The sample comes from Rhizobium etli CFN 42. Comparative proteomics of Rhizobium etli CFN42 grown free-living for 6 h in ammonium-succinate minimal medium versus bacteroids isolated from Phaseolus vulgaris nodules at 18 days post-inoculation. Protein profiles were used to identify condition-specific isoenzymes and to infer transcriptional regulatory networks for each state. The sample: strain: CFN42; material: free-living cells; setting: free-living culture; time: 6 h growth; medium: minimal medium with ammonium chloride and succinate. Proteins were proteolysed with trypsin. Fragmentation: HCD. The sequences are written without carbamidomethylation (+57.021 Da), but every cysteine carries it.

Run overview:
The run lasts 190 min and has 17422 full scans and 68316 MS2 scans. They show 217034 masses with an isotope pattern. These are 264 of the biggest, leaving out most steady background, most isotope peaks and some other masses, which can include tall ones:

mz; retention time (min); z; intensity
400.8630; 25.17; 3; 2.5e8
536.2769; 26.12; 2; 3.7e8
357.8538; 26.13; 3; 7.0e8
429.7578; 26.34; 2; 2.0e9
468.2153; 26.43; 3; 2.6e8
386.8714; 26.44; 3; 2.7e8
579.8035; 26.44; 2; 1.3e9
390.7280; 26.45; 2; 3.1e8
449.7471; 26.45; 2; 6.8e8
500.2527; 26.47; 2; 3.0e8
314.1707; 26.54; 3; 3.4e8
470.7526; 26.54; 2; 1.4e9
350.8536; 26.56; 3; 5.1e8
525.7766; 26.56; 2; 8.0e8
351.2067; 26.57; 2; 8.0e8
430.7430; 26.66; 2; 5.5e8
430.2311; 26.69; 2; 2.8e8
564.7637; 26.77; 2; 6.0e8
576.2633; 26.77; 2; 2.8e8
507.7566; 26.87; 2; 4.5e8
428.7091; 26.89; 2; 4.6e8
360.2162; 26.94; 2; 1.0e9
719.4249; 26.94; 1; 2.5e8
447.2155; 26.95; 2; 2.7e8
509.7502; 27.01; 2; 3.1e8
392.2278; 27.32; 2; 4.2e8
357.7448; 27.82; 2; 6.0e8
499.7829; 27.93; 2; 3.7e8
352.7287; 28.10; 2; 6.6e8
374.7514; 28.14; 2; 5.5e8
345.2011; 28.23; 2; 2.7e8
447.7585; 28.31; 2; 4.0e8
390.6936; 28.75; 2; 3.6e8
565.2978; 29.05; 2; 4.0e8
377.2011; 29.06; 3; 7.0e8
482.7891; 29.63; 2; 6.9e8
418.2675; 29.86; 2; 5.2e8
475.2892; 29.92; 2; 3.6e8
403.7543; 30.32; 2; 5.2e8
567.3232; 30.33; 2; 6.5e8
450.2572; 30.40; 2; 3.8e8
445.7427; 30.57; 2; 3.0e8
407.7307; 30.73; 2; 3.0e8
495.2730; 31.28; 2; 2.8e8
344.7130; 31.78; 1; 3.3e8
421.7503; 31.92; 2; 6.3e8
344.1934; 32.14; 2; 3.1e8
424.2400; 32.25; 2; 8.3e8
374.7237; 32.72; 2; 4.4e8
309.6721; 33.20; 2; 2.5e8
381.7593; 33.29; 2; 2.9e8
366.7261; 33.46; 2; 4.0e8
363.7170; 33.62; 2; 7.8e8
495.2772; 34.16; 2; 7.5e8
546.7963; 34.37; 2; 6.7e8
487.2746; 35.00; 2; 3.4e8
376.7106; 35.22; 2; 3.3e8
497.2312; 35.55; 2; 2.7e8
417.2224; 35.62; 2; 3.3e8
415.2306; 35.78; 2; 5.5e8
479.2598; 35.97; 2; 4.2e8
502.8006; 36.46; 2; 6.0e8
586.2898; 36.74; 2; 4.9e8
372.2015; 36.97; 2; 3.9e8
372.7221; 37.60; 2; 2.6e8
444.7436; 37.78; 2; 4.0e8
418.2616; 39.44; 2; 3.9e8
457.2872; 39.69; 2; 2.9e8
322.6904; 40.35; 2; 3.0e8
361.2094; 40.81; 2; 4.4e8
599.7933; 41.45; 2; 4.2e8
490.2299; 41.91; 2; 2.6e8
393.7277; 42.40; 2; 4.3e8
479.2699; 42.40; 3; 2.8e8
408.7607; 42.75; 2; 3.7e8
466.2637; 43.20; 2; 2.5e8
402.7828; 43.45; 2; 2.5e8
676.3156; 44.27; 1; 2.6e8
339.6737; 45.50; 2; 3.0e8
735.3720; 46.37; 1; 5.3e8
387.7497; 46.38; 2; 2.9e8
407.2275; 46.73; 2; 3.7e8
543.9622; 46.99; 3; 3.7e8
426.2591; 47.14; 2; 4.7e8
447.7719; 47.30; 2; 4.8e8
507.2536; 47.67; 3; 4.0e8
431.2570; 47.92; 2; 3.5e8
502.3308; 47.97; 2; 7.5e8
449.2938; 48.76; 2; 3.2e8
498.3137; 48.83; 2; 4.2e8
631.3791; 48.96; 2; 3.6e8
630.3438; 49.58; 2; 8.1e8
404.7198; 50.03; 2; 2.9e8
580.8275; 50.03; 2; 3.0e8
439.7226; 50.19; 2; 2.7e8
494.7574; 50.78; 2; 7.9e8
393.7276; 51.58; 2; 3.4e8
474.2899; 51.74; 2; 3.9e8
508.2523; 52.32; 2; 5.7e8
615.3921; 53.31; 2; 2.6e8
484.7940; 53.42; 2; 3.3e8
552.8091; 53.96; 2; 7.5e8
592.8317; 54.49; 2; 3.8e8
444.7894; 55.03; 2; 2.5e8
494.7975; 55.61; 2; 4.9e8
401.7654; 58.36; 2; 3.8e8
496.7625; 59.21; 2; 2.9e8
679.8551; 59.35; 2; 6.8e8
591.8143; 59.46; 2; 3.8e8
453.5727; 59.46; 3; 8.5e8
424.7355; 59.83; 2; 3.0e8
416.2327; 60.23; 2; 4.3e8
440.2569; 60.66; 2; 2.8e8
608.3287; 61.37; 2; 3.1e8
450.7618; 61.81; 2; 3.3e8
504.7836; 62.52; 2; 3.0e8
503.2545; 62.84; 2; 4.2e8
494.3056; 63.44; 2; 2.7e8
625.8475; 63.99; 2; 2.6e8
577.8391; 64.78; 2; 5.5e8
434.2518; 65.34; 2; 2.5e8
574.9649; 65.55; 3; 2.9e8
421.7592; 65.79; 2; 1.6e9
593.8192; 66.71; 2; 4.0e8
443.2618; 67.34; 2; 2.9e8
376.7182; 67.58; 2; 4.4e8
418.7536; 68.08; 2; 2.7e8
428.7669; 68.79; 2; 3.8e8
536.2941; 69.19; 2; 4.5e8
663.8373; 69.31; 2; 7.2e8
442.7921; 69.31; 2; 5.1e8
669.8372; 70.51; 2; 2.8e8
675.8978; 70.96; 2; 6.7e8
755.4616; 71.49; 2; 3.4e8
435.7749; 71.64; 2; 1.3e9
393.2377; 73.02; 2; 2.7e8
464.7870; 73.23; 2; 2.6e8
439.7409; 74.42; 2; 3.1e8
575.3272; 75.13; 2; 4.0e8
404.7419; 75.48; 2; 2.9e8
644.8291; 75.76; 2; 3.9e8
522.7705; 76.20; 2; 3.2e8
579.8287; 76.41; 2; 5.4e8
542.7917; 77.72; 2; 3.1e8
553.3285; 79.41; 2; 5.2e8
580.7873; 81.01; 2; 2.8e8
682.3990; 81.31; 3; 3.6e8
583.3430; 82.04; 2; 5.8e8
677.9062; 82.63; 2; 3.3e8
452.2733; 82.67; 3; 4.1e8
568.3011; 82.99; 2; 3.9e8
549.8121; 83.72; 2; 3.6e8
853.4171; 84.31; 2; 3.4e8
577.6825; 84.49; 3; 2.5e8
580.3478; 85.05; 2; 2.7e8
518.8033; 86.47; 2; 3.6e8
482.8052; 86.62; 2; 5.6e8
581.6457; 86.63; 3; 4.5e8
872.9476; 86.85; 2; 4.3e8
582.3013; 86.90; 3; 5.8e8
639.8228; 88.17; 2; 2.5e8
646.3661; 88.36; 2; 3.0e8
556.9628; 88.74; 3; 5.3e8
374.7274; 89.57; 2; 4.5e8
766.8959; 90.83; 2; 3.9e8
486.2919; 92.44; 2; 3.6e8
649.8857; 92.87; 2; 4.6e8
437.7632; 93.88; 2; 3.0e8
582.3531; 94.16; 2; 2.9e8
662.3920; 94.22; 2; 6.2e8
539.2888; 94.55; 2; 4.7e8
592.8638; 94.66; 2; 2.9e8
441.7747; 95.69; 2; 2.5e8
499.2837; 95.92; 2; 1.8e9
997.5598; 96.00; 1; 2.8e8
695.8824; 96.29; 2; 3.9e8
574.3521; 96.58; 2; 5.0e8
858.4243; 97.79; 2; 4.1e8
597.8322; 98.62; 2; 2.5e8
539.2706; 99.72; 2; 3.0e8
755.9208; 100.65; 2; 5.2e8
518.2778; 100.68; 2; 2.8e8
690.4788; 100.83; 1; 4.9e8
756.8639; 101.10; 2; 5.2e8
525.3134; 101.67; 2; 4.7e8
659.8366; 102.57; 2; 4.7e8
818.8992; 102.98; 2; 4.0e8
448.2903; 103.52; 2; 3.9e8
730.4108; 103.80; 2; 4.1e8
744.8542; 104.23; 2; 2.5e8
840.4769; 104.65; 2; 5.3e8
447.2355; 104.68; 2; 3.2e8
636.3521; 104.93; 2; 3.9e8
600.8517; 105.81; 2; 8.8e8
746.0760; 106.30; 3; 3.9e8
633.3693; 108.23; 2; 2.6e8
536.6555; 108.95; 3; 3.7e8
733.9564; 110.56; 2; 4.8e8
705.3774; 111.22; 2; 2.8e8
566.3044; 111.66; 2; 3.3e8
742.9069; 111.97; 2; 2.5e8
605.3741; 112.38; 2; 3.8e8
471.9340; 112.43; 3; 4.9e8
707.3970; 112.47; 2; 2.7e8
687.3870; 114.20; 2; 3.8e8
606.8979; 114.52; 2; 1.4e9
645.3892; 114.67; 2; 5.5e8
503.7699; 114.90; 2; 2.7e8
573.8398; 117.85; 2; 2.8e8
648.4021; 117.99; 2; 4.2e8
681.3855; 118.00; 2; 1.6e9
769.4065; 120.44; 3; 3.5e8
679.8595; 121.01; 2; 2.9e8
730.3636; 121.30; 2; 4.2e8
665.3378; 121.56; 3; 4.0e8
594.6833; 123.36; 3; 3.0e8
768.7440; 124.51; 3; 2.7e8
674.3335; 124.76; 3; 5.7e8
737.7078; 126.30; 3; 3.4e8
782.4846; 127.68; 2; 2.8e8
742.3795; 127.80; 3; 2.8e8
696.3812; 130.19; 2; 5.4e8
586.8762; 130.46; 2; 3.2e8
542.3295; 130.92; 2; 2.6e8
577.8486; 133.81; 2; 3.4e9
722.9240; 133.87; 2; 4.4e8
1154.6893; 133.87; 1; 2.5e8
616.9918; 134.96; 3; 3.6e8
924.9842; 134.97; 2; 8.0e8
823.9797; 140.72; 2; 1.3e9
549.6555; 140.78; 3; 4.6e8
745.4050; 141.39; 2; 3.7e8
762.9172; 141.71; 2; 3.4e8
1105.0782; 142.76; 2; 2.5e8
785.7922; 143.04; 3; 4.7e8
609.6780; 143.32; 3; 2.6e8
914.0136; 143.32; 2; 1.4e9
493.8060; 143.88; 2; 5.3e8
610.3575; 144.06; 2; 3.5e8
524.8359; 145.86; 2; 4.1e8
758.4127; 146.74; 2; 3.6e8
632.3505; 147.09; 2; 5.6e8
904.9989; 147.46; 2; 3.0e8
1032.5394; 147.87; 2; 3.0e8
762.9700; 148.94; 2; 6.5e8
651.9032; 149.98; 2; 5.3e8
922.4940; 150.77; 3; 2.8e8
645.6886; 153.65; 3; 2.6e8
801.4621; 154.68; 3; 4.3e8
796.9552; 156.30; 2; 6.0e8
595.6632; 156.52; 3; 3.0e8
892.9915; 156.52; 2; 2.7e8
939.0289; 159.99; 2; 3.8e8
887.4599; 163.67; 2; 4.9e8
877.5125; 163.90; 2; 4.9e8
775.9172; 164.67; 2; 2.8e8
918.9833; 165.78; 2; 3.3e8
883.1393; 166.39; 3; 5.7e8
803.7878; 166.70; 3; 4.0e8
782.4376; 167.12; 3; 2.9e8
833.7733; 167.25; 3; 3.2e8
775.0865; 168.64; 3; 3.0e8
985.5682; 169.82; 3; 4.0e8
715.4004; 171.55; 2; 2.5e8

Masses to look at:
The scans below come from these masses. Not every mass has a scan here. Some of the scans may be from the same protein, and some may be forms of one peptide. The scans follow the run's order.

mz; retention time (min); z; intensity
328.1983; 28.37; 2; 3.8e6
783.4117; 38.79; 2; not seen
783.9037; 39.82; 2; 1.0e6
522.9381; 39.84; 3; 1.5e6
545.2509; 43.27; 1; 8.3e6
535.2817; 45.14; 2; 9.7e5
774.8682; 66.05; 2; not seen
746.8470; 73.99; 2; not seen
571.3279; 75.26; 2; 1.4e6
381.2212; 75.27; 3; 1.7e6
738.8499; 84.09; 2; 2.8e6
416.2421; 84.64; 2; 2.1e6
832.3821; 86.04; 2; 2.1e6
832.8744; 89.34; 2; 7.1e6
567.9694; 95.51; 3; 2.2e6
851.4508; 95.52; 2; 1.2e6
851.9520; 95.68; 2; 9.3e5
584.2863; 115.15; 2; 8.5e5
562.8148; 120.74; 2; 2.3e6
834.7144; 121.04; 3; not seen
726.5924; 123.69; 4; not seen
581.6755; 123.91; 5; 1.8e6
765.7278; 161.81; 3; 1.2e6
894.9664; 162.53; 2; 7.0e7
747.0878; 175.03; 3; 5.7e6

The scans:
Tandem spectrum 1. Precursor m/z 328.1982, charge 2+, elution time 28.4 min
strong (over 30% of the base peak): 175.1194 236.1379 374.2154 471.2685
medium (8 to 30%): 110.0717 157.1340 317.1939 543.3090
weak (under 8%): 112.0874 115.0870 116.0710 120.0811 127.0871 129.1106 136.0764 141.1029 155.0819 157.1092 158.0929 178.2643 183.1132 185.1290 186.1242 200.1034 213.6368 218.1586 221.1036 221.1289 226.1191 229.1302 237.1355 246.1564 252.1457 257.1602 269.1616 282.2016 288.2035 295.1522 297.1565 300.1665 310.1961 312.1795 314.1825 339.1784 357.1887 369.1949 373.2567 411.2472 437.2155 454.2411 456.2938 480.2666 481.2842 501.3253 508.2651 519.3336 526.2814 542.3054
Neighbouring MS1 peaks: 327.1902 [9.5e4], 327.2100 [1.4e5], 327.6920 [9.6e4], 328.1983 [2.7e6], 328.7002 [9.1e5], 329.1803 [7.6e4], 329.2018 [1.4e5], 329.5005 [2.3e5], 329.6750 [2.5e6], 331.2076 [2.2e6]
Peptide: LAPGAAR (0.99)
Protein: 3-sulfinopropanoyl-CoA desulfinase (RHE_PC00069, Q2K1B6)
Interpreted peaks: imm(R-17) 112.0874; internal-PG-28 127.0871; internal-PG 155.0819; y1-18 157.1092; a2 157.1340; y1-17 158.0929; y1 175.1194; b2 185.1290; internal-GAA 200.1034; internal-APG 226.1191; y2-17 229.1302; y5^2 236.1379; y2 246.1564; internal-APGA 297.1565; y3-17 300.1665; y3 317.1939; y4-17 357.1887; y4 374.2154; y5-17 454.2411; y5 471.2685; y6 542.3054

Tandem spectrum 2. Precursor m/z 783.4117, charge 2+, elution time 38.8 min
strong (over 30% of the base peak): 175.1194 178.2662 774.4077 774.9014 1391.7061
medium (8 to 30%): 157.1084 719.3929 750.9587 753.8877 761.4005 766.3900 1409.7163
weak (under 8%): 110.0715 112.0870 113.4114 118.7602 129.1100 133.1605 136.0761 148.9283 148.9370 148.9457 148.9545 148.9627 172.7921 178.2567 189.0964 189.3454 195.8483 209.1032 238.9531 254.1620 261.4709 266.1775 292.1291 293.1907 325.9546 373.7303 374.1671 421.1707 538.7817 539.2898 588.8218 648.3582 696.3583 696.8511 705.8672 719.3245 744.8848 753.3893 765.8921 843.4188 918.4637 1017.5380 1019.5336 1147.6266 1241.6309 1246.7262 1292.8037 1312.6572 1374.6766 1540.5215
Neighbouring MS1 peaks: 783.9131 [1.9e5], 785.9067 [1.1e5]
Peptide: RPASHVSGLNGVTDR (0.99)
Protein: Type IV secretion system protein (virB11a, Q2K2E2)
Interpreted peaks: imm(H) 110.0715; imm(R-17) 112.0870; y1-18 157.1084; y1 175.1194; b2 254.1620; y3-17 374.1671; b11^2 538.7817; b6 648.3582; b14^2 696.3583; y14-17^2 696.8511; y7 774.4077; parent-17^2 774.9014; y9 918.4637; y10 1017.5380; b10 1019.5336; y12 1241.6309; y13 1312.6572; b14-17 1374.6766; b14 1391.7061; y14 1409.7163

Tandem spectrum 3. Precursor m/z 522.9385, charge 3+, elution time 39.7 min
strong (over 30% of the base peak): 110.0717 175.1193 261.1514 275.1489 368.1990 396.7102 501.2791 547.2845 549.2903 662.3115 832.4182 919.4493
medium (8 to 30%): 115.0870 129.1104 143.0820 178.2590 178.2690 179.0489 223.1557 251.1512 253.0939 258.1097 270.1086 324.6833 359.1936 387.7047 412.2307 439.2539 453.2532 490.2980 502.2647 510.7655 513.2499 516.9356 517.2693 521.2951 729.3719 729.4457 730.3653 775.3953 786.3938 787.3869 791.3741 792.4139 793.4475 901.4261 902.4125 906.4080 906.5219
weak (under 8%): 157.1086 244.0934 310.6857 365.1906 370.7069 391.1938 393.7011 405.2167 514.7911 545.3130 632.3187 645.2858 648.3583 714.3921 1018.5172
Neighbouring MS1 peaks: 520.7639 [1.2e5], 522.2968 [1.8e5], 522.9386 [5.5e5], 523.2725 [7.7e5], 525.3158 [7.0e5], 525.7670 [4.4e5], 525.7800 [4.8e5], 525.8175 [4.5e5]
Against scan 2, the neutral mass is about 0.98 Da heavier. Recurring here: that scan's b6 and y1. Shifted by that mass: that scan's y7 to 775.3953, y9 to 919.4493, y10 to 1018.5172.
Peptide: RPASHVSGLN(deam)GVTDR (0.99)
Protein: Type IV secretion system protein (virB11a, Q2K2E2)
Interpreted peaks: imm(H) 110.0717; y1-18 157.1086; y1 175.1193; b5^2 275.1489; b6^2 324.6833; b7-18^2 359.1936; b7^2 368.1990; b8-18^2 387.7047; y3 391.1938; b8^2 396.7102; b4 412.2307; b9^2 453.2532; b10^2 510.7655; parent-18^3 516.9356; parent-18^3 M+1 517.2693; a5 521.2951; y5 547.2845; b5 549.2903; y6-17 645.2858; b6 648.3583; y6 662.3115; y7 775.3953; b8 792.4139; y8 832.4182; y9 919.4493; y10 1018.5172

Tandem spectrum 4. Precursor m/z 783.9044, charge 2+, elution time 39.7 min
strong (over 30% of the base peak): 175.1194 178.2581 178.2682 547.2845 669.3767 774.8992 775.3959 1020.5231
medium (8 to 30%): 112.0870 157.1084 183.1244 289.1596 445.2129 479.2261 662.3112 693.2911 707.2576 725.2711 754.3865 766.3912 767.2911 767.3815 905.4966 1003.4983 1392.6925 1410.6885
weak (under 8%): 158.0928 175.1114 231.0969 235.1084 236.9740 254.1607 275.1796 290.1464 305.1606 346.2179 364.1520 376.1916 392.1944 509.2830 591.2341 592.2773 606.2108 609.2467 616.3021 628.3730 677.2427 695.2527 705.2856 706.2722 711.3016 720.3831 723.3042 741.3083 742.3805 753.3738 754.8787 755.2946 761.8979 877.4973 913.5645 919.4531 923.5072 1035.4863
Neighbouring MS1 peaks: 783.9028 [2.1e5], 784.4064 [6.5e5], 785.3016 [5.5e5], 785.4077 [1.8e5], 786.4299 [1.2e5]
The same neutral mass as scan 3, at another charge and at about the same time. Recurring here: that scan's y1, y5, y6, y7 and y9.
Peptide: RPASHVSGLN(deam)GVTDR (0.99)
Protein: Type IV secretion system protein (virB11a, Q2K2E2)
Interpreted peaks: imm(R-17) 112.0870; y1-18 157.1084; y1-17 158.0928; y1 175.1194; b2 254.1607; y2 290.1464; y5 547.2845; y6 662.3112; parent-18^2 774.8992; y7 775.3959; a9 877.4973; b9 905.4966; y9 919.4531; b10-17 1003.4983; b10 1020.5231; b14 1392.6925; y14 1410.6885

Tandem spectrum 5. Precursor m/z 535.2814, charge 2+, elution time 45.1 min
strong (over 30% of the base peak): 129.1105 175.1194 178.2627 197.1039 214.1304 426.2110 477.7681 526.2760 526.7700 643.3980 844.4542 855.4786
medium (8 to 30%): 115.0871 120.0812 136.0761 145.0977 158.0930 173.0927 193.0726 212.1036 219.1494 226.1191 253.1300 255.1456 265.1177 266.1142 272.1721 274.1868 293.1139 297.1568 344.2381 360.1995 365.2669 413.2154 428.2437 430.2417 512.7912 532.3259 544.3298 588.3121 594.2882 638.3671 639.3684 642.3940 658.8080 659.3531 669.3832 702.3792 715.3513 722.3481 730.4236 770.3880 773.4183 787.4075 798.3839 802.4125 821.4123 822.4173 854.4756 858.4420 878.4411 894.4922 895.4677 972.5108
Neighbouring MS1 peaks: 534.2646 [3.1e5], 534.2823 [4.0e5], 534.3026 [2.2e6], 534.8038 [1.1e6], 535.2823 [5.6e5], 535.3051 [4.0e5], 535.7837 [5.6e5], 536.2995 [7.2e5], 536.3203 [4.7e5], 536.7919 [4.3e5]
Peptide: DREHLFPR (0.95)
Protein: 3-sulfinopropanoyl-CoA desulfinase (RHE_PC00069, Q2K1B6)
Interpreted peaks: imm(F) 120.0812; y1-17 158.0930; y1 175.1194; y2-17 255.1456; y2 272.1721; y7^2 477.7681; parent-18^2 526.2760; parent-17^2 526.7700; y4 532.3259; y5 669.3832; b6 798.3839
Probably co-isolated: GRPDVLPTGR [z=2] - b2 214.1304; b4 426.2110; y4 430.2417; b6 638.3671; y6 642.3940; y8 854.4756

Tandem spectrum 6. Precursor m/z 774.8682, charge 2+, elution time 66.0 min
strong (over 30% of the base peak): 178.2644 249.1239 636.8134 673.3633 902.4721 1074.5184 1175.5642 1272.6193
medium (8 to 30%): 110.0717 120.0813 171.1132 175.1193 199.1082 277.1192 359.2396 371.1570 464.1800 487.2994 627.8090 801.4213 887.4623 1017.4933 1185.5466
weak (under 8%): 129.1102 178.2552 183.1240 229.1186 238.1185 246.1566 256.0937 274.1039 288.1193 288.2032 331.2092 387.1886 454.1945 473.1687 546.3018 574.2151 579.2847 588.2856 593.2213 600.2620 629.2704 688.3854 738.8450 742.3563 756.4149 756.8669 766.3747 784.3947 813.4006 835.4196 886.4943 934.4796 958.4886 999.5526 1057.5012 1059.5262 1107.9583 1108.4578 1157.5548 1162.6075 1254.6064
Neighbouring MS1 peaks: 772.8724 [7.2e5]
Peptide: FEPTGDTQGEQAIR (0.99)
Protein: Probable outer membrane lipoprotein (RHE_CH00187, Q2KDS5)
Interpreted peaks: imm(F) 120.0813; internal-PT-28 171.1132; y1 175.1193; internal-PT 199.1082; a2 249.1239; internal-TGD-18 256.0937; internal-TGD 274.1039; b2 277.1192; y2 288.2032; y3 359.2396; internal-PTGD 371.1570; y4 487.2994; y11-18^2 579.2847; y11^2 588.2856; internal-PTGDTQ 600.2620; y12-18^2 627.8090; y12^2 636.8134; y6 673.3633; y7-17 784.3947; y7 801.4213; y8 902.4721; y9 1017.4933; y10-17 1057.5012; y10 1074.5184; y11-18 1157.5548; y11 1175.5642; y12-18 1254.6064; y12 1272.6193

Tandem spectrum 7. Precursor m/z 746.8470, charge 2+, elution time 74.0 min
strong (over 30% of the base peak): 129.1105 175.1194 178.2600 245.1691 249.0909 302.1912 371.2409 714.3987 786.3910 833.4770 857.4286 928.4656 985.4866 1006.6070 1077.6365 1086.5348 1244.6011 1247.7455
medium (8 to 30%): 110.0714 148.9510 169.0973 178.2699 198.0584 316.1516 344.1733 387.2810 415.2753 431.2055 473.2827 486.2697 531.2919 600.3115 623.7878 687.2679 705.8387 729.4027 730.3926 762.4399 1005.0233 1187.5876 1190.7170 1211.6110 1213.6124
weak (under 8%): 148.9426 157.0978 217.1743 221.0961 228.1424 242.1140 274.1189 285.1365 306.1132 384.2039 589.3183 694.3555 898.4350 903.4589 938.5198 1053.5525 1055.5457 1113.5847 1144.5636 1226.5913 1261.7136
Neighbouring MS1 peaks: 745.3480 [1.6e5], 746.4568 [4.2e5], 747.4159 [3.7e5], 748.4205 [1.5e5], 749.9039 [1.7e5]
Peptide: M(ox)TGTTGAAWNDPVR (0.99)
Protein: Probable outer membrane lipoprotein (RHE_CH00187, Q2KDS5)
Interpreted peaks: y1 175.1194; a2 221.0961; b3-64 242.1140; b2 249.0909; b3 306.1132; y3 371.2409; y4 486.2697; y5 600.3115; y6 786.3910; y7 857.4286; y8 928.4656; y9 985.4866; y10 1086.5348; y11 1187.5876; y12-18 1226.5913; y12 1244.6011

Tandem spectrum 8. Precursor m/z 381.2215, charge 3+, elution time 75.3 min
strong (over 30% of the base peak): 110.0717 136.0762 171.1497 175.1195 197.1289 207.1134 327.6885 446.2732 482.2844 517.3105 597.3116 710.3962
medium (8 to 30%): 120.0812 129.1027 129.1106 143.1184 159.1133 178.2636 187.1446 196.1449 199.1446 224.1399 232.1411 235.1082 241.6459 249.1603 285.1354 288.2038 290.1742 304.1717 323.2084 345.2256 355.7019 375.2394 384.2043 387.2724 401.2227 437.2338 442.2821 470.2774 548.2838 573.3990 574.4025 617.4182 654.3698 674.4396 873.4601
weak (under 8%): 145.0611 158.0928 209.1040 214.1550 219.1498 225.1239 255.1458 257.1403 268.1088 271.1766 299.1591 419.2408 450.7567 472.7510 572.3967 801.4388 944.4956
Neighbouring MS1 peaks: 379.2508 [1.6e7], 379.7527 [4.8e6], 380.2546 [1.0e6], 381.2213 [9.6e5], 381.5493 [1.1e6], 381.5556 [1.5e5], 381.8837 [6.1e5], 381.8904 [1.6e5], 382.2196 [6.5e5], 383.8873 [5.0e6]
Peptide: QLVFHAASLR (0.99)
Protein: 3-sulfinopropanoyl-CoA desulfinase (RHE_PC00069, Q2K1B6)
Interpreted peaks: imm(H) 110.0717; imm(F) 120.0812; y1-17 158.0928; y1 175.1195; internal-HA 209.1040; a2 214.1550; b2-18 224.1399; b2-17 225.1239; internal-FH-28 257.1403; y2-17 271.1766; internal-FH 285.1354; y2 288.2038; b5-18^2 304.1717; b3-18 323.2084; y6^2 327.6885; y3 375.2394; internal-VFH 384.2043; y7^2 401.2227; y4 446.2732; y8^2 450.7567; b4-18 470.2774; y5 517.3105; y6 654.3698; y7 801.4388
Probably co-isolated: VVAYIDHLGR [z=3] - b2 199.1446; y2 232.1411; y3 345.2256; y4 482.2844; y5 597.3116; y6 710.3962; y7 873.4601; y8 944.4956

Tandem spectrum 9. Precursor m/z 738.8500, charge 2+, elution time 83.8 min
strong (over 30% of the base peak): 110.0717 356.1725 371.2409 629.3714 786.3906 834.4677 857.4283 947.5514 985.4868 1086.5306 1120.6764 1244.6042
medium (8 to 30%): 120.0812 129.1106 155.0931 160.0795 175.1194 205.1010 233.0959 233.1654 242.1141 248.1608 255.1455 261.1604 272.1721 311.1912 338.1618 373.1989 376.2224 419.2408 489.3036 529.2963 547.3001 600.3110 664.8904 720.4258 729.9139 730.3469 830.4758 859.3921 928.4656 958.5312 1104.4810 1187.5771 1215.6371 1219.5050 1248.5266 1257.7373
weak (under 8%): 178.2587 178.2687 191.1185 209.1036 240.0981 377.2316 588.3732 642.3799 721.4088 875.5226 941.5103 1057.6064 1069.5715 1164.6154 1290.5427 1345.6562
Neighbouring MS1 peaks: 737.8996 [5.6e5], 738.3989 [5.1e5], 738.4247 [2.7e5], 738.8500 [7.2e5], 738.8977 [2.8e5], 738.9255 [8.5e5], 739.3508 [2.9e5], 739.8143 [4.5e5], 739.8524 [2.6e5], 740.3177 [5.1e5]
Relative to scan 7, this peptide measures about 15.99 Da lighter. Shared peaks include scan 7's y5, y6, y7, y8, y9, y10, y11 and y12. Moved by the same mass: scan 7's b2 to 233.0959.
Peptide: MTGTTGAAWNDPVR (0.98)
Protein: Probable outer membrane lipoprotein (RHE_CH00187, Q2KDS5)
Interpreted peaks: y1 175.1194; a2 205.1010; b2 233.0959; y3 371.2409; y5 600.3110; y6 786.3906; y7 857.4283; y8 928.4656; y9 985.4868; y10 1086.5306; y11 1187.5771; y12 1244.6042; y13 1345.6562

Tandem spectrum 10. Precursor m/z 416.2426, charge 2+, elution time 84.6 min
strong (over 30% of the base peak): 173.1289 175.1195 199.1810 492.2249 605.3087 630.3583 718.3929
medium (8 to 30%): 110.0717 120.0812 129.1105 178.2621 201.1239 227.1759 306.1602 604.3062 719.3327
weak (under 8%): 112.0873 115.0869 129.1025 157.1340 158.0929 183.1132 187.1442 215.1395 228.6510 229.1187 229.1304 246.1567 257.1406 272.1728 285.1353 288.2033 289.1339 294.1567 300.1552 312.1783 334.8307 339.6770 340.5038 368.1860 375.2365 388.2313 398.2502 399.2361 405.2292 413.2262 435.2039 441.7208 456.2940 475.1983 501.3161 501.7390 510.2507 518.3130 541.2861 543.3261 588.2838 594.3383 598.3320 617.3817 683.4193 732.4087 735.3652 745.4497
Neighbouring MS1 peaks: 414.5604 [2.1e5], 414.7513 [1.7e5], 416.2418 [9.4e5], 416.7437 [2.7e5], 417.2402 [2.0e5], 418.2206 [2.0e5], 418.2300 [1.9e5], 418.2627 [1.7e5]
Peptide: ILLGEMR (0.99)
Protein: Type IV secretion system protein (virB11a, Q2K2E2)
Interpreted peaks: imm(R-17) 112.0873; y1-17 158.0929; y1 175.1195; a2 199.1810; b2 227.1759; y2-17 289.1339; y5-18^2 294.1567; internal-LGE 300.1552; y2 306.1602; y3 435.2039; y4-17 475.1983; y4 492.2249; y5-17 588.2838; y5 605.3087; y6 718.3929

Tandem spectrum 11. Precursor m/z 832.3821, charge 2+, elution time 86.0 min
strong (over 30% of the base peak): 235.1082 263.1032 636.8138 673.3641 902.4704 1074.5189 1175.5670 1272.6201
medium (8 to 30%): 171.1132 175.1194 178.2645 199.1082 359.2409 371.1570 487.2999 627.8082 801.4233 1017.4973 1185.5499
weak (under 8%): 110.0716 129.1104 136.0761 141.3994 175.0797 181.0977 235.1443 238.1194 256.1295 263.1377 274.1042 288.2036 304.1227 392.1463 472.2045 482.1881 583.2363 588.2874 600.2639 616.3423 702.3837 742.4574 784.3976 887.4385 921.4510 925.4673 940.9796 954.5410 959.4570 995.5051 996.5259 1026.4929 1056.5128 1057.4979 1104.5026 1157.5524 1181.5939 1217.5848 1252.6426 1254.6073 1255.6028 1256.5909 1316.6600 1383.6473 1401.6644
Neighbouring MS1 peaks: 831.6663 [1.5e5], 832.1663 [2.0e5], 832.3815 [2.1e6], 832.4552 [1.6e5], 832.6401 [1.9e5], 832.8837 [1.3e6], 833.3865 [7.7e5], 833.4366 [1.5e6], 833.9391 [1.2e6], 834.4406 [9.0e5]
Against scan 6, the neutral mass is about 115.03 Da heavier. Recurring here: scan 6's y7, y8, y9, y10, y11, y11^2, y12 and y12^2. Moved by the same mass: scan 6's b2 to 392.1463 (b3 here).
Peptide: DFEPTGDTQGEQAIR (0.99)
Protein: Probable outer membrane lipoprotein (RHE_CH00187, Q2KDS5)
Interpreted peaks: internal-PT-28 171.1132; y1 175.1194; internal-PT-18 181.0977; internal-PT 199.1082; a2 235.1082; internal-PTG-18 238.1194; internal-PTG 256.1295; b2 263.1032; internal-TGD 274.1042; y2 288.2036; y3 359.2409; internal-PTGD 371.1570; b3 392.1463; internal-PTGDT 472.2045; y4 487.2999; y11^2 588.2874; internal-PTGDTQ 600.2639; y5 616.3423; y12-18^2 627.8082; y12^2 636.8138; y6 673.3641; y7-17 784.3976; y7 801.4233; y8 902.4704; y9 1017.4973; y10-18 1056.5128; y10-17 1057.4979; y10 1074.5189; y11-18 1157.5524; y11 1175.5670; y12-18 1254.6073; y12-17 1255.6028; y12 1272.6201; y13-18 1383.6473; y13 1401.6644

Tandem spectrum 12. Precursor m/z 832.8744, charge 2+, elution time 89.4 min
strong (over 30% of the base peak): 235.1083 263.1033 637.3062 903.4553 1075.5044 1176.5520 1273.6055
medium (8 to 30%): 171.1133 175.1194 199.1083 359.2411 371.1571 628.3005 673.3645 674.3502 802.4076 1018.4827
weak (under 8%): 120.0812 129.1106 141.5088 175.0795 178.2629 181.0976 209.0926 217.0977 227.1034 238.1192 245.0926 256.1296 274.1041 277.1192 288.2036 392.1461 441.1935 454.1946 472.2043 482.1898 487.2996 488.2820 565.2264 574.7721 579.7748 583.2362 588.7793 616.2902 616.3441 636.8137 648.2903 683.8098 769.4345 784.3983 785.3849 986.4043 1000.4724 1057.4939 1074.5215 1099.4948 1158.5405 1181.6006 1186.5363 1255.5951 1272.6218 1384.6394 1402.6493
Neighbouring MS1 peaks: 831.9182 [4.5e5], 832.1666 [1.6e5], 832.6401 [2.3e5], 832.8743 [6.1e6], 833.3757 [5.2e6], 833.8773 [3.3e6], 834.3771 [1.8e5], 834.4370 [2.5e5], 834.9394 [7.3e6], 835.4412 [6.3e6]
Against scan 11, this peptide measures about 0.98 Da heavier. Recurring here: that scan's b2, b3, y1, y2, y3, y4, y5 and y6. Moved by the same mass: scan 11's y7 to 802.4076, y8 to 903.4553, y9 to 1018.4827, y10 to 1075.5044, y11 to 1176.5520.
Peptide: DFEPTGDTQ(deam)GEQAIR (0.90)
Protein: Probable outer membrane lipoprotein (RHE_CH00187, Q2KDS5)
Interpreted peaks: imm(F) 120.0812; internal-PT-28 171.1133; y1 175.1194; internal-PT-18 181.0976; internal-PT 199.1083; internal-EP-18 209.0926; internal-EP 227.1034; a2 235.1083; internal-PTG-18 238.1192; b2-18 245.0926; internal-PTG 256.1296; b2 263.1033; internal-TGD 274.1041; internal-FE 277.1192; y2 288.2036; y3 359.2411; internal-PTGD 371.1571; b3 392.1461; internal-PTGDT 472.2043; y4 487.2996; y11-18^2 579.7748; y11^2 588.7793; y5 616.3441; y12-18^2 628.3005; y12^2 637.3062; y6 673.3645; y7-18 784.3983; y7-17 785.3849; y7 802.4076; y8 903.4553; y9-18 1000.4724; y9 1018.4827; y10-18 1057.4939; y10 1075.5044; y11-18 1158.5405; y11 1176.5520; y12-18 1255.5951; y12 1273.6055; y13-18 1384.6394; y13 1402.6493

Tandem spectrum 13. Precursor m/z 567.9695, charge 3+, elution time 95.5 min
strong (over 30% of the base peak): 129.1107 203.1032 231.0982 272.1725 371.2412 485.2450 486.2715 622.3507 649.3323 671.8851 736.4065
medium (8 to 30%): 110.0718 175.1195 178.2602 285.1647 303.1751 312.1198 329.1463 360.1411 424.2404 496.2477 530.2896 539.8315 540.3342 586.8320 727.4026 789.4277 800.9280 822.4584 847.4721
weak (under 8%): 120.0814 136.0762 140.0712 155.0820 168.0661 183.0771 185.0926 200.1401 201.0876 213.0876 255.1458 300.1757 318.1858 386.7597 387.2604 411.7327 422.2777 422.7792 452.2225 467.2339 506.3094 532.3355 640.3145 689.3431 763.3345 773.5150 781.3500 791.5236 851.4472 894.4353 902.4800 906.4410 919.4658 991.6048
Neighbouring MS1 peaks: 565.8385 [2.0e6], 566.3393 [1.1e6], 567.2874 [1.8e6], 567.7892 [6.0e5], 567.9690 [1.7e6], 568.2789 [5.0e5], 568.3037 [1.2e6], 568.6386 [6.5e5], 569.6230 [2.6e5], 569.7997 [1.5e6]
Peptide: TEEVAINRPGEAFLR (0.99)
Protein: Type IV secretion system protein (virB11a, Q2K2E2)
Interpreted peaks: imm(F) 120.0814; internal-PG 155.0820; y1 175.1195; internal-EA-18 183.0771; internal-EA 201.0876; a2 203.1032; b2-18 213.0876; b2 231.0982; b3 360.1411; y4 506.3094; y9^2 530.2896; y10^2 586.8320; y11^2 622.3507; y12^2 671.8851; y13-18^2 727.4026; y13^2 736.4065; y7 789.4277; y14^2 800.9280; parent^2 851.4472

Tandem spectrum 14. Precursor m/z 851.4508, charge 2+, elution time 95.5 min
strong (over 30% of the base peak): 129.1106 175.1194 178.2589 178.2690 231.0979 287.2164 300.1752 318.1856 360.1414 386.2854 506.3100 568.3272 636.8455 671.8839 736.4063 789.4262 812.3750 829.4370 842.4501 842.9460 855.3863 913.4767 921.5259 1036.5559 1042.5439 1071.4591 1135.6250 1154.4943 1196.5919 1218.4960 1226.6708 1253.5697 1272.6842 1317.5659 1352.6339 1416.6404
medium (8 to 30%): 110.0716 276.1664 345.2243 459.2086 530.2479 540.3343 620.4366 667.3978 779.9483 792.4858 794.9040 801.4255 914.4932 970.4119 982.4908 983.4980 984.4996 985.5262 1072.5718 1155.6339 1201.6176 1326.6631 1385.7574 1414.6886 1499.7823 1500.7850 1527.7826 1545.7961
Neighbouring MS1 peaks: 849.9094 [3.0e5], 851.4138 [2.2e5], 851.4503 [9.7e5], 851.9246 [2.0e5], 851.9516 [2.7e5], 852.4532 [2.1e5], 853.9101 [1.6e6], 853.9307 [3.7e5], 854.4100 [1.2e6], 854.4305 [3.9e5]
Same neutral mass as scan 13, at another charge and at about the same time. The peaks in common include that scan's b2, b3, y1, y4, y7, y12^2 and y13^2.
Peptide: TEEVAINRPGEAFLR (0.99)
Protein: Type IV secretion system protein (virB11a, Q2K2E2)
Interpreted peaks: y1 175.1194; b2 231.0979; b3 360.1414; b4 459.2086; y4 506.3100; b5 530.2479; y12^2 671.8839; y13^2 736.4063; y7 789.4262; parent-18^2 842.4501; parent-18^2 M+1 842.9460; b8 913.4767; y9-17 1042.5439; y10-17 1155.6339; b11 1196.5919; y11-17 1226.6708; b13 1414.6886; a14 1499.7823; a14 M+1 1500.7850; b14 1527.7826

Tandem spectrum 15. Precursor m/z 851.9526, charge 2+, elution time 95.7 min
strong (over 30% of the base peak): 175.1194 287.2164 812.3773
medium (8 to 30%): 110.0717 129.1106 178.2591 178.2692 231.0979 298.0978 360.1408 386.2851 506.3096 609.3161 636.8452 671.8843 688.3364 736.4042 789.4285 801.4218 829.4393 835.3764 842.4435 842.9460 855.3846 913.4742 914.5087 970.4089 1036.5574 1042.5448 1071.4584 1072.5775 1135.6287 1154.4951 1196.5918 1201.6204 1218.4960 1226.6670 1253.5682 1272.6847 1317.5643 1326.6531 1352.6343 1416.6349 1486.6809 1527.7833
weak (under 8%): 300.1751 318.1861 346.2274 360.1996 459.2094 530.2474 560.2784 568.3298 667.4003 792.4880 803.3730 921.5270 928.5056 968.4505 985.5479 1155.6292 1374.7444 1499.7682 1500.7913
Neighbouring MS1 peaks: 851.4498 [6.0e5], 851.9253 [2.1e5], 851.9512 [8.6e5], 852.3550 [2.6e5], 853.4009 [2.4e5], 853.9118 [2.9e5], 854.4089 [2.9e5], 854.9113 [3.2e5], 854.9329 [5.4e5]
Peptide: TEEVAINRPGEAFLR selected as M+1 (0.99)
Protein: Type IV secretion system protein (virB11a, Q2K2E2)
Interpreted peaks: y1 175.1194; b2 231.0979; b3 360.1408; b4 459.2094; y4 506.3096; b5 530.2474; y12^2 671.8843; y13^2 736.4042; y7 789.4285; parent-18^2 842.4435; parent-17^2 842.9460; b8 913.4742; y8-17 928.5056; y9-17 1042.5448; y10-17 1155.6292; b11 1196.5918; y11-17 1226.6670; b14 1527.7833

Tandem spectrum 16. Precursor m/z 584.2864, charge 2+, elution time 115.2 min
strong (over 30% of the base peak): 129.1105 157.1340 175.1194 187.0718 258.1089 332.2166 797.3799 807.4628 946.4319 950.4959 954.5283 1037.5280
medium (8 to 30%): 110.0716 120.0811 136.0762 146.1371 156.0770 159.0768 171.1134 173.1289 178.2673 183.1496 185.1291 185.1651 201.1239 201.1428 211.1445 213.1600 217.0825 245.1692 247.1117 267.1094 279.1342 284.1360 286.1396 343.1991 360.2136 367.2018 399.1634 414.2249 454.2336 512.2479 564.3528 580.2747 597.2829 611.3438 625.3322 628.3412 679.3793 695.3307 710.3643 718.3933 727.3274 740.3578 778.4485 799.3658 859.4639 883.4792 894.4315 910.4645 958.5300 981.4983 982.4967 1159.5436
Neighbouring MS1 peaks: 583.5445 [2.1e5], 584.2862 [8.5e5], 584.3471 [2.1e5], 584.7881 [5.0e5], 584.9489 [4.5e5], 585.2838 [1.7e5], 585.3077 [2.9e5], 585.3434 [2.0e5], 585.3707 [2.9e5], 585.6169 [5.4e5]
Peptide: GEAIGDLLDQH (0.99)
Protein: Type IV secretion system protein (virB11a, Q2K2E2)
Interpreted peaks: imm(H) 110.0716; y1 156.0770; a2 159.0768; b2 187.0718; b3 258.1089; y2-17 267.1094; y2 284.1360; internal-IGD 286.1396; y3 399.1634; y4 512.2479; y5 625.3322; y6 740.3578; y7 797.3799; y8 910.4645; y9 981.4983; y9 M+1 982.4967

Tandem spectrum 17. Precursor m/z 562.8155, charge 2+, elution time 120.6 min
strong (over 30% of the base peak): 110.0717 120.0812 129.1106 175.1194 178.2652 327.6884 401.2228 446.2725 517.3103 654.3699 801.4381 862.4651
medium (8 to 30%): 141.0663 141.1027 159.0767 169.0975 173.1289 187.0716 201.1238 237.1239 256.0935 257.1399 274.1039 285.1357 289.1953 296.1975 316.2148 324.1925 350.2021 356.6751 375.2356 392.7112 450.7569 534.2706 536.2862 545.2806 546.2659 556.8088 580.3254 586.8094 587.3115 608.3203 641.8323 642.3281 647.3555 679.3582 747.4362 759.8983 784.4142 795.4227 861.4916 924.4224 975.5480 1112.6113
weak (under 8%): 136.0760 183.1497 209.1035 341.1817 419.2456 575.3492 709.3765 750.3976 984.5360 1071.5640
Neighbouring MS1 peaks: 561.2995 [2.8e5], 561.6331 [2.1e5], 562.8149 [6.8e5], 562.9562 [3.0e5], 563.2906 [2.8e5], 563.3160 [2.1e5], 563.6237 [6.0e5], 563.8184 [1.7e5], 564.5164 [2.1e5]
Compared with scan 8, this peptide measures about 17.03 Da lighter. The peaks in common include scan 8's y3, y4, y5, y6, y6^2, y7, y7^2 and y8^2.
Peptide: (pyro)-QLVFHAASLR (0.99)
Protein: 3-sulfinopropanoyl-CoA desulfinase (RHE_PC00069, Q2K1B6)
Interpreted peaks: imm(H) 110.0717; imm(F) 120.0812; internal-AS-18 141.0663; internal-AS 159.0767; internal-SL-28 173.1289; y1 175.1194; internal-SL 201.1238; internal-HA 209.1035; internal-FH-28 257.1399; internal-FH 285.1357; a3 296.1975; b3 324.1925; y6^2 327.6884; y3 375.2356; y7-17^2 392.7112; y7^2 401.2228; y4 446.2725; y8^2 450.7569; y5 517.3103; a5 580.3254; b5 608.3203; y6 654.3699; b6 679.3582; b7 750.3976; y7-17 784.4142; y7 801.4381
Probably co-isolated: ADSLQTSSLHLDMLR [z=3] - b2 187.0716; b3 274.1039; y3 419.2456; y4 534.2706; y5 647.3555; y8 984.5360; y9 1071.5640

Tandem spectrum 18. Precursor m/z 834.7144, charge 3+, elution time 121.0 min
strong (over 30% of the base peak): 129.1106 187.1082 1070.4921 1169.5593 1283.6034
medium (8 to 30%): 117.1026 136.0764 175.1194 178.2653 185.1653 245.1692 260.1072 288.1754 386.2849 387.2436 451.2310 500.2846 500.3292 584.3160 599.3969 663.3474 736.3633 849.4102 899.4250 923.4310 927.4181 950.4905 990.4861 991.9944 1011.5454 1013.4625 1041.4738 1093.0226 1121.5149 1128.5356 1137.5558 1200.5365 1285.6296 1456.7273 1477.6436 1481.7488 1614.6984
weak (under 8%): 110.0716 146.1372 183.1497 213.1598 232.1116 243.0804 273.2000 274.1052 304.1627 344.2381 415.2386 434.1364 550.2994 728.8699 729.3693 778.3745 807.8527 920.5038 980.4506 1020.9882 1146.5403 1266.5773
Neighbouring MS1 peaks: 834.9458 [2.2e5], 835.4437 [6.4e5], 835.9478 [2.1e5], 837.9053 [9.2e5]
Peptide: VCSDAIQIHGGYGYMADYPVER selected as M+1 (0.99)
Protein: 3-sulfinopropanoyl-CoA desulfinase (RHE_PC00069, Q2K1B6)
Interpreted peaks: imm(H) 110.0716; imm(Y) 136.0764; y1 175.1194; a2 232.1116; b2 260.1072; internal-SDA 274.1052; y2 304.1627; internal-CSDA 434.1364; y4 500.2846; y5 663.3474; y6 778.3745; y14^2 807.8527; y7 849.4102; y8 980.4506; y20^2 1121.5149; y10 1200.5365; y13 1477.6436; y14 1614.6984

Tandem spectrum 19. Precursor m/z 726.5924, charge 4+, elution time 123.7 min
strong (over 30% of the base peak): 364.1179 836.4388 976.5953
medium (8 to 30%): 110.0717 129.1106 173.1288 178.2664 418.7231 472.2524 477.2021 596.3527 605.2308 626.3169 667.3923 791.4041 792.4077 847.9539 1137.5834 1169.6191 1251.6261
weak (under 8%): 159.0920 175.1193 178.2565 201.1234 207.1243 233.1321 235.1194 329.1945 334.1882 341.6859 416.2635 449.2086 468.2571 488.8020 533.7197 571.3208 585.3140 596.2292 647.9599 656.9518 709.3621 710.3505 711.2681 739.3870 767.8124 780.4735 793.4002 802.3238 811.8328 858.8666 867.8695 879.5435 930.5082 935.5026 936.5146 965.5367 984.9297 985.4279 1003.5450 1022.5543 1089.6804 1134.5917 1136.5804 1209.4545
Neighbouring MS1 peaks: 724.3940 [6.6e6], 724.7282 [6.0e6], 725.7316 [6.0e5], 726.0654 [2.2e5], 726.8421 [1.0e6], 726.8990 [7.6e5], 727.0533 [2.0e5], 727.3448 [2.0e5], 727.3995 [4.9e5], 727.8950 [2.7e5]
Peptide: SDWHGWMGHDPDISLPHVPGHELAGR (0.90)
Protein: Probable alcohol dehydrogenase protein (RHE_CH01189, Q2KAZ2)
Interpreted peaks: imm(H) 110.0717; imm(W) 159.0920; y1 175.1193; internal-PHV 334.1882; y6^2 341.6859; y4 416.2635; y8^2 418.7231; y9^2 468.2571; y11^2 585.3140; b10-18^2 596.2292; b10^2 605.2308; b17^3 656.9518; b12^2 711.2681; y7 739.3870; b13^2 767.8124; b14-18^2 802.3238; y8 836.4388; y16^2 847.9539; b15-18^2 858.8666; b15^2 867.8695; y9 935.5026; b17^2 984.9297; b17^2 M+1 985.4279; y11 1169.6191; b10 1209.4545
Probably co-isolated: SEM(ox)IPVIAPVAPGR [z=2] - y3 329.1945; b3 364.1179; b4 477.2021; y6 596.3527; y7 667.3923; y8 780.4735; y9 879.5435; y10 976.5953; y11 1089.6804

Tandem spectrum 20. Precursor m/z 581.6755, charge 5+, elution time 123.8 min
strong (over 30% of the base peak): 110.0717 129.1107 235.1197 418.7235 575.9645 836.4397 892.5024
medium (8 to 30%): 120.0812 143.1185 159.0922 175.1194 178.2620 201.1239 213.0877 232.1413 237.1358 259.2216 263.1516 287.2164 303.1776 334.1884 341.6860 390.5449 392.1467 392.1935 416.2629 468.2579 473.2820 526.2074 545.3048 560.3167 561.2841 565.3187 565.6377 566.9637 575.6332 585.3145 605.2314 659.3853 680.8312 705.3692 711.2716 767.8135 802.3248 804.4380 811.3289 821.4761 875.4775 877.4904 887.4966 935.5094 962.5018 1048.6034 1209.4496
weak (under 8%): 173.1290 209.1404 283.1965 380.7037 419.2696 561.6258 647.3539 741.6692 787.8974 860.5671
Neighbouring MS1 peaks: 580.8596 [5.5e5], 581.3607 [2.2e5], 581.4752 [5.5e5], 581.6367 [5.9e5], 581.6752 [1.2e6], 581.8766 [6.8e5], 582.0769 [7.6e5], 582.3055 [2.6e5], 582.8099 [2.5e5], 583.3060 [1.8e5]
Peptide: SDWHGWMGHDPDISLPHVPGHELAGR selected as M+1 (0.99)
Protein: Probable alcohol dehydrogenase protein (RHE_CH01189, Q2KAZ2)
Interpreted peaks: imm(H) 110.0717; imm(W) 159.0922; internal-IS-28 173.1290; y1 175.1194; internal-IS 201.1239; internal-HV-28 209.1404; internal-DP 213.0877; y2 232.1413; internal-PH 235.1197; internal-HV 237.1358; y3 303.1776; internal-PHV 334.1884; y6^2 341.6860; y11^3 390.5449; y4 416.2629; y8^2 418.7235; y9^2 468.2579; b4 526.2074; y5 545.3048; y16^3 565.6377; y11^2 585.3145; b10^2 605.2314; b12^2 711.2716; b13^2 767.8135; b14-18^2 802.3248; b14^2 811.3289; y8 836.4397; y9 935.5094; b10 1209.4496

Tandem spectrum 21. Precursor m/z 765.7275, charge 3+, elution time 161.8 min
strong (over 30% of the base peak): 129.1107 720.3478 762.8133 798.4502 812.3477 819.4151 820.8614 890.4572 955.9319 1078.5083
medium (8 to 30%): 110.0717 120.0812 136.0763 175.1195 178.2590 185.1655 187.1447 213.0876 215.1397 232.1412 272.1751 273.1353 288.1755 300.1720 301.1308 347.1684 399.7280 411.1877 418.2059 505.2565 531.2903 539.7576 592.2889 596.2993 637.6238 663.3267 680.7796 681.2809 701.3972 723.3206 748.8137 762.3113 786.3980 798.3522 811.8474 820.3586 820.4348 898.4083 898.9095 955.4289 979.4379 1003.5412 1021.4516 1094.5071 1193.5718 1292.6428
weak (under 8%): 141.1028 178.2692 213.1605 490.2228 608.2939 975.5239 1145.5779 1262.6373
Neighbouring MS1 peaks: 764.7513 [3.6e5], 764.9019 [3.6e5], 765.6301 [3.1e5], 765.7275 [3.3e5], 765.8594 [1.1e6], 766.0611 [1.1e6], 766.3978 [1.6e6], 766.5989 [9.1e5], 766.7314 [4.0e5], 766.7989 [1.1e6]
Peptide: TLPDPTPAEDGVVIAVGASGLCR (0.99)
Protein: Probable alcohol dehydrogenase protein (RHE_CH01189, Q2KAZ2)
Interpreted peaks: y1 175.1195; a2 187.1447; b2 215.1397; internal-PDPT 411.1877; y4 505.2565; y5 592.2889; y6 663.3267; y7 720.3478; y8 819.4151; y9 890.4572; y10 1003.5412; b11 1094.5071; b12 1193.5718; b13 1292.6428

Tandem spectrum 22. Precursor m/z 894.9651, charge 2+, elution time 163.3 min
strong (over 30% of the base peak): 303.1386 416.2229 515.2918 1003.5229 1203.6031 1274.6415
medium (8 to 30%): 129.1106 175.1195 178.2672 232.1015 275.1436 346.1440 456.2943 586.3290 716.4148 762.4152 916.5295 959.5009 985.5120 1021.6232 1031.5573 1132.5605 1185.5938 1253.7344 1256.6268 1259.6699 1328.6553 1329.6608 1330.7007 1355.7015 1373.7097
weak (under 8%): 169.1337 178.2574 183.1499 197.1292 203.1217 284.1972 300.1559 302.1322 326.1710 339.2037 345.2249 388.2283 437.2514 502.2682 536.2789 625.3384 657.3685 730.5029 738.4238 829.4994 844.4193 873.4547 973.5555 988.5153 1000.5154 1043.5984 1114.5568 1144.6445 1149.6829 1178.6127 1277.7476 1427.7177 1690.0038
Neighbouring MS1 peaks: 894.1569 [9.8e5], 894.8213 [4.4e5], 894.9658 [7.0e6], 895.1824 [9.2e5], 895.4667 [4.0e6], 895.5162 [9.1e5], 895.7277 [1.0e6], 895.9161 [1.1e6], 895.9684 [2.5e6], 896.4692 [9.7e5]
Peptide: no confident match

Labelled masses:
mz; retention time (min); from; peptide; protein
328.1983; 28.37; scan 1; LAPGAAR; 3-sulfinopropanoyl-CoA desulfinase (Q2K1B6)
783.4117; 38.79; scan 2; RPASHVSGLNGVTDR; virB11a
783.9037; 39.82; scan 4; RPASHVSGLN(deam)GVTDR; virB11a
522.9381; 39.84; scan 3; RPASHVSGLN(deam)GVTDR; virB11a
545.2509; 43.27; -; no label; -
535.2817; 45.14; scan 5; DREHLFPR; 3-sulfinopropanoyl-CoA desulfinase (Q2K1B6)
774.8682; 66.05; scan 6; FEPTGDTQGEQAIR; Probable outer membrane lipoprotein (Q2KDS5)
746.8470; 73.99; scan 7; M(ox)TGTTGAAWNDPVR; Probable outer membrane lipoprotein (Q2KDS5)
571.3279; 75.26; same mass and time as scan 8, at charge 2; QLVFHAASLR; 3-sulfinopropanoyl-CoA desulfinase (Q2K1B6)
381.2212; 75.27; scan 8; QLVFHAASLR; 3-sulfinopropanoyl-CoA desulfinase (Q2K1B6)
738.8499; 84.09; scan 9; MTGTTGAAWNDPVR; Probable outer membrane lipoprotein (Q2KDS5)
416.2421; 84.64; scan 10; ILLGEMR; virB11a
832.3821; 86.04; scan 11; DFEPTGDTQGEQAIR; Probable outer membrane lipoprotein (Q2KDS5)
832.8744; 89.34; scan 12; DFEPTGDTQ(deam)GEQAIR; Probable outer membrane lipoprotein (Q2KDS5)
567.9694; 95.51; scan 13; TEEVAINRPGEAFLR; virB11a
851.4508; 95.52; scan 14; TEEVAINRPGEAFLR; virB11a
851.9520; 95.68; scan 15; TEEVAINRPGEAFLR selected as M+1; virB11a
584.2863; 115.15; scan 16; GEAIGDLLDQH; virB11a
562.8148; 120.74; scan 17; (pyro)-QLVFHAASLR; 3-sulfinopropanoyl-CoA desulfinase (Q2K1B6)
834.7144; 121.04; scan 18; VCSDAIQIHGGYGYMADYPVER selected as M+1; 3-sulfinopropanoyl-CoA desulfinase (Q2K1B6)
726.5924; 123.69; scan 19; SDWHGWMGHDPDISLPHVPGHELAGR; Probable alcohol dehydrogenase protein (Q2KAZ2)
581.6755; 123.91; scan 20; SDWHGWMGHDPDISLPHVPGHELAGR selected as M+1; Probable alcohol dehydrogenase protein (Q2KAZ2)
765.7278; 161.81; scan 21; TLPDPTPAEDGVVIAVGASGLCR; Probable alcohol dehydrogenase protein (Q2KAZ2)
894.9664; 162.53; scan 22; no label; -
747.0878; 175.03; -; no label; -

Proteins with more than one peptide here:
- Scans 1, 5, 8, 17 and 18: 4 peptides of 3-sulfinopropanoyl-CoA desulfinase (RHE_PC00069, Q2K1B6). These scans cover residues 22-28, 30-37, 295-304 and 328-349 of its 375 residues.
- Scans 2, 3, 4, 10, 13, 14, 15 and 16: 4 peptides of Type IV secretion system protein (virB11a, Q2K2E2). These scans cover residues 23-37, 105-119, 240-246 and 334-344 of its 344 residues.
- Scans 6, 7, 9, 11 and 12: 3 peptides of Probable outer membrane lipoprotein (RHE_CH00187, Q2KDS5). These scans cover residues 60-74 and 181-194 of its 330 residues.
- Scans 19, 20 and 21: 2 peptides of Probable alcohol dehydrogenase protein (RHE_CH01189, Q2KAZ2). These scans cover residues 17-65 of its 347 residues.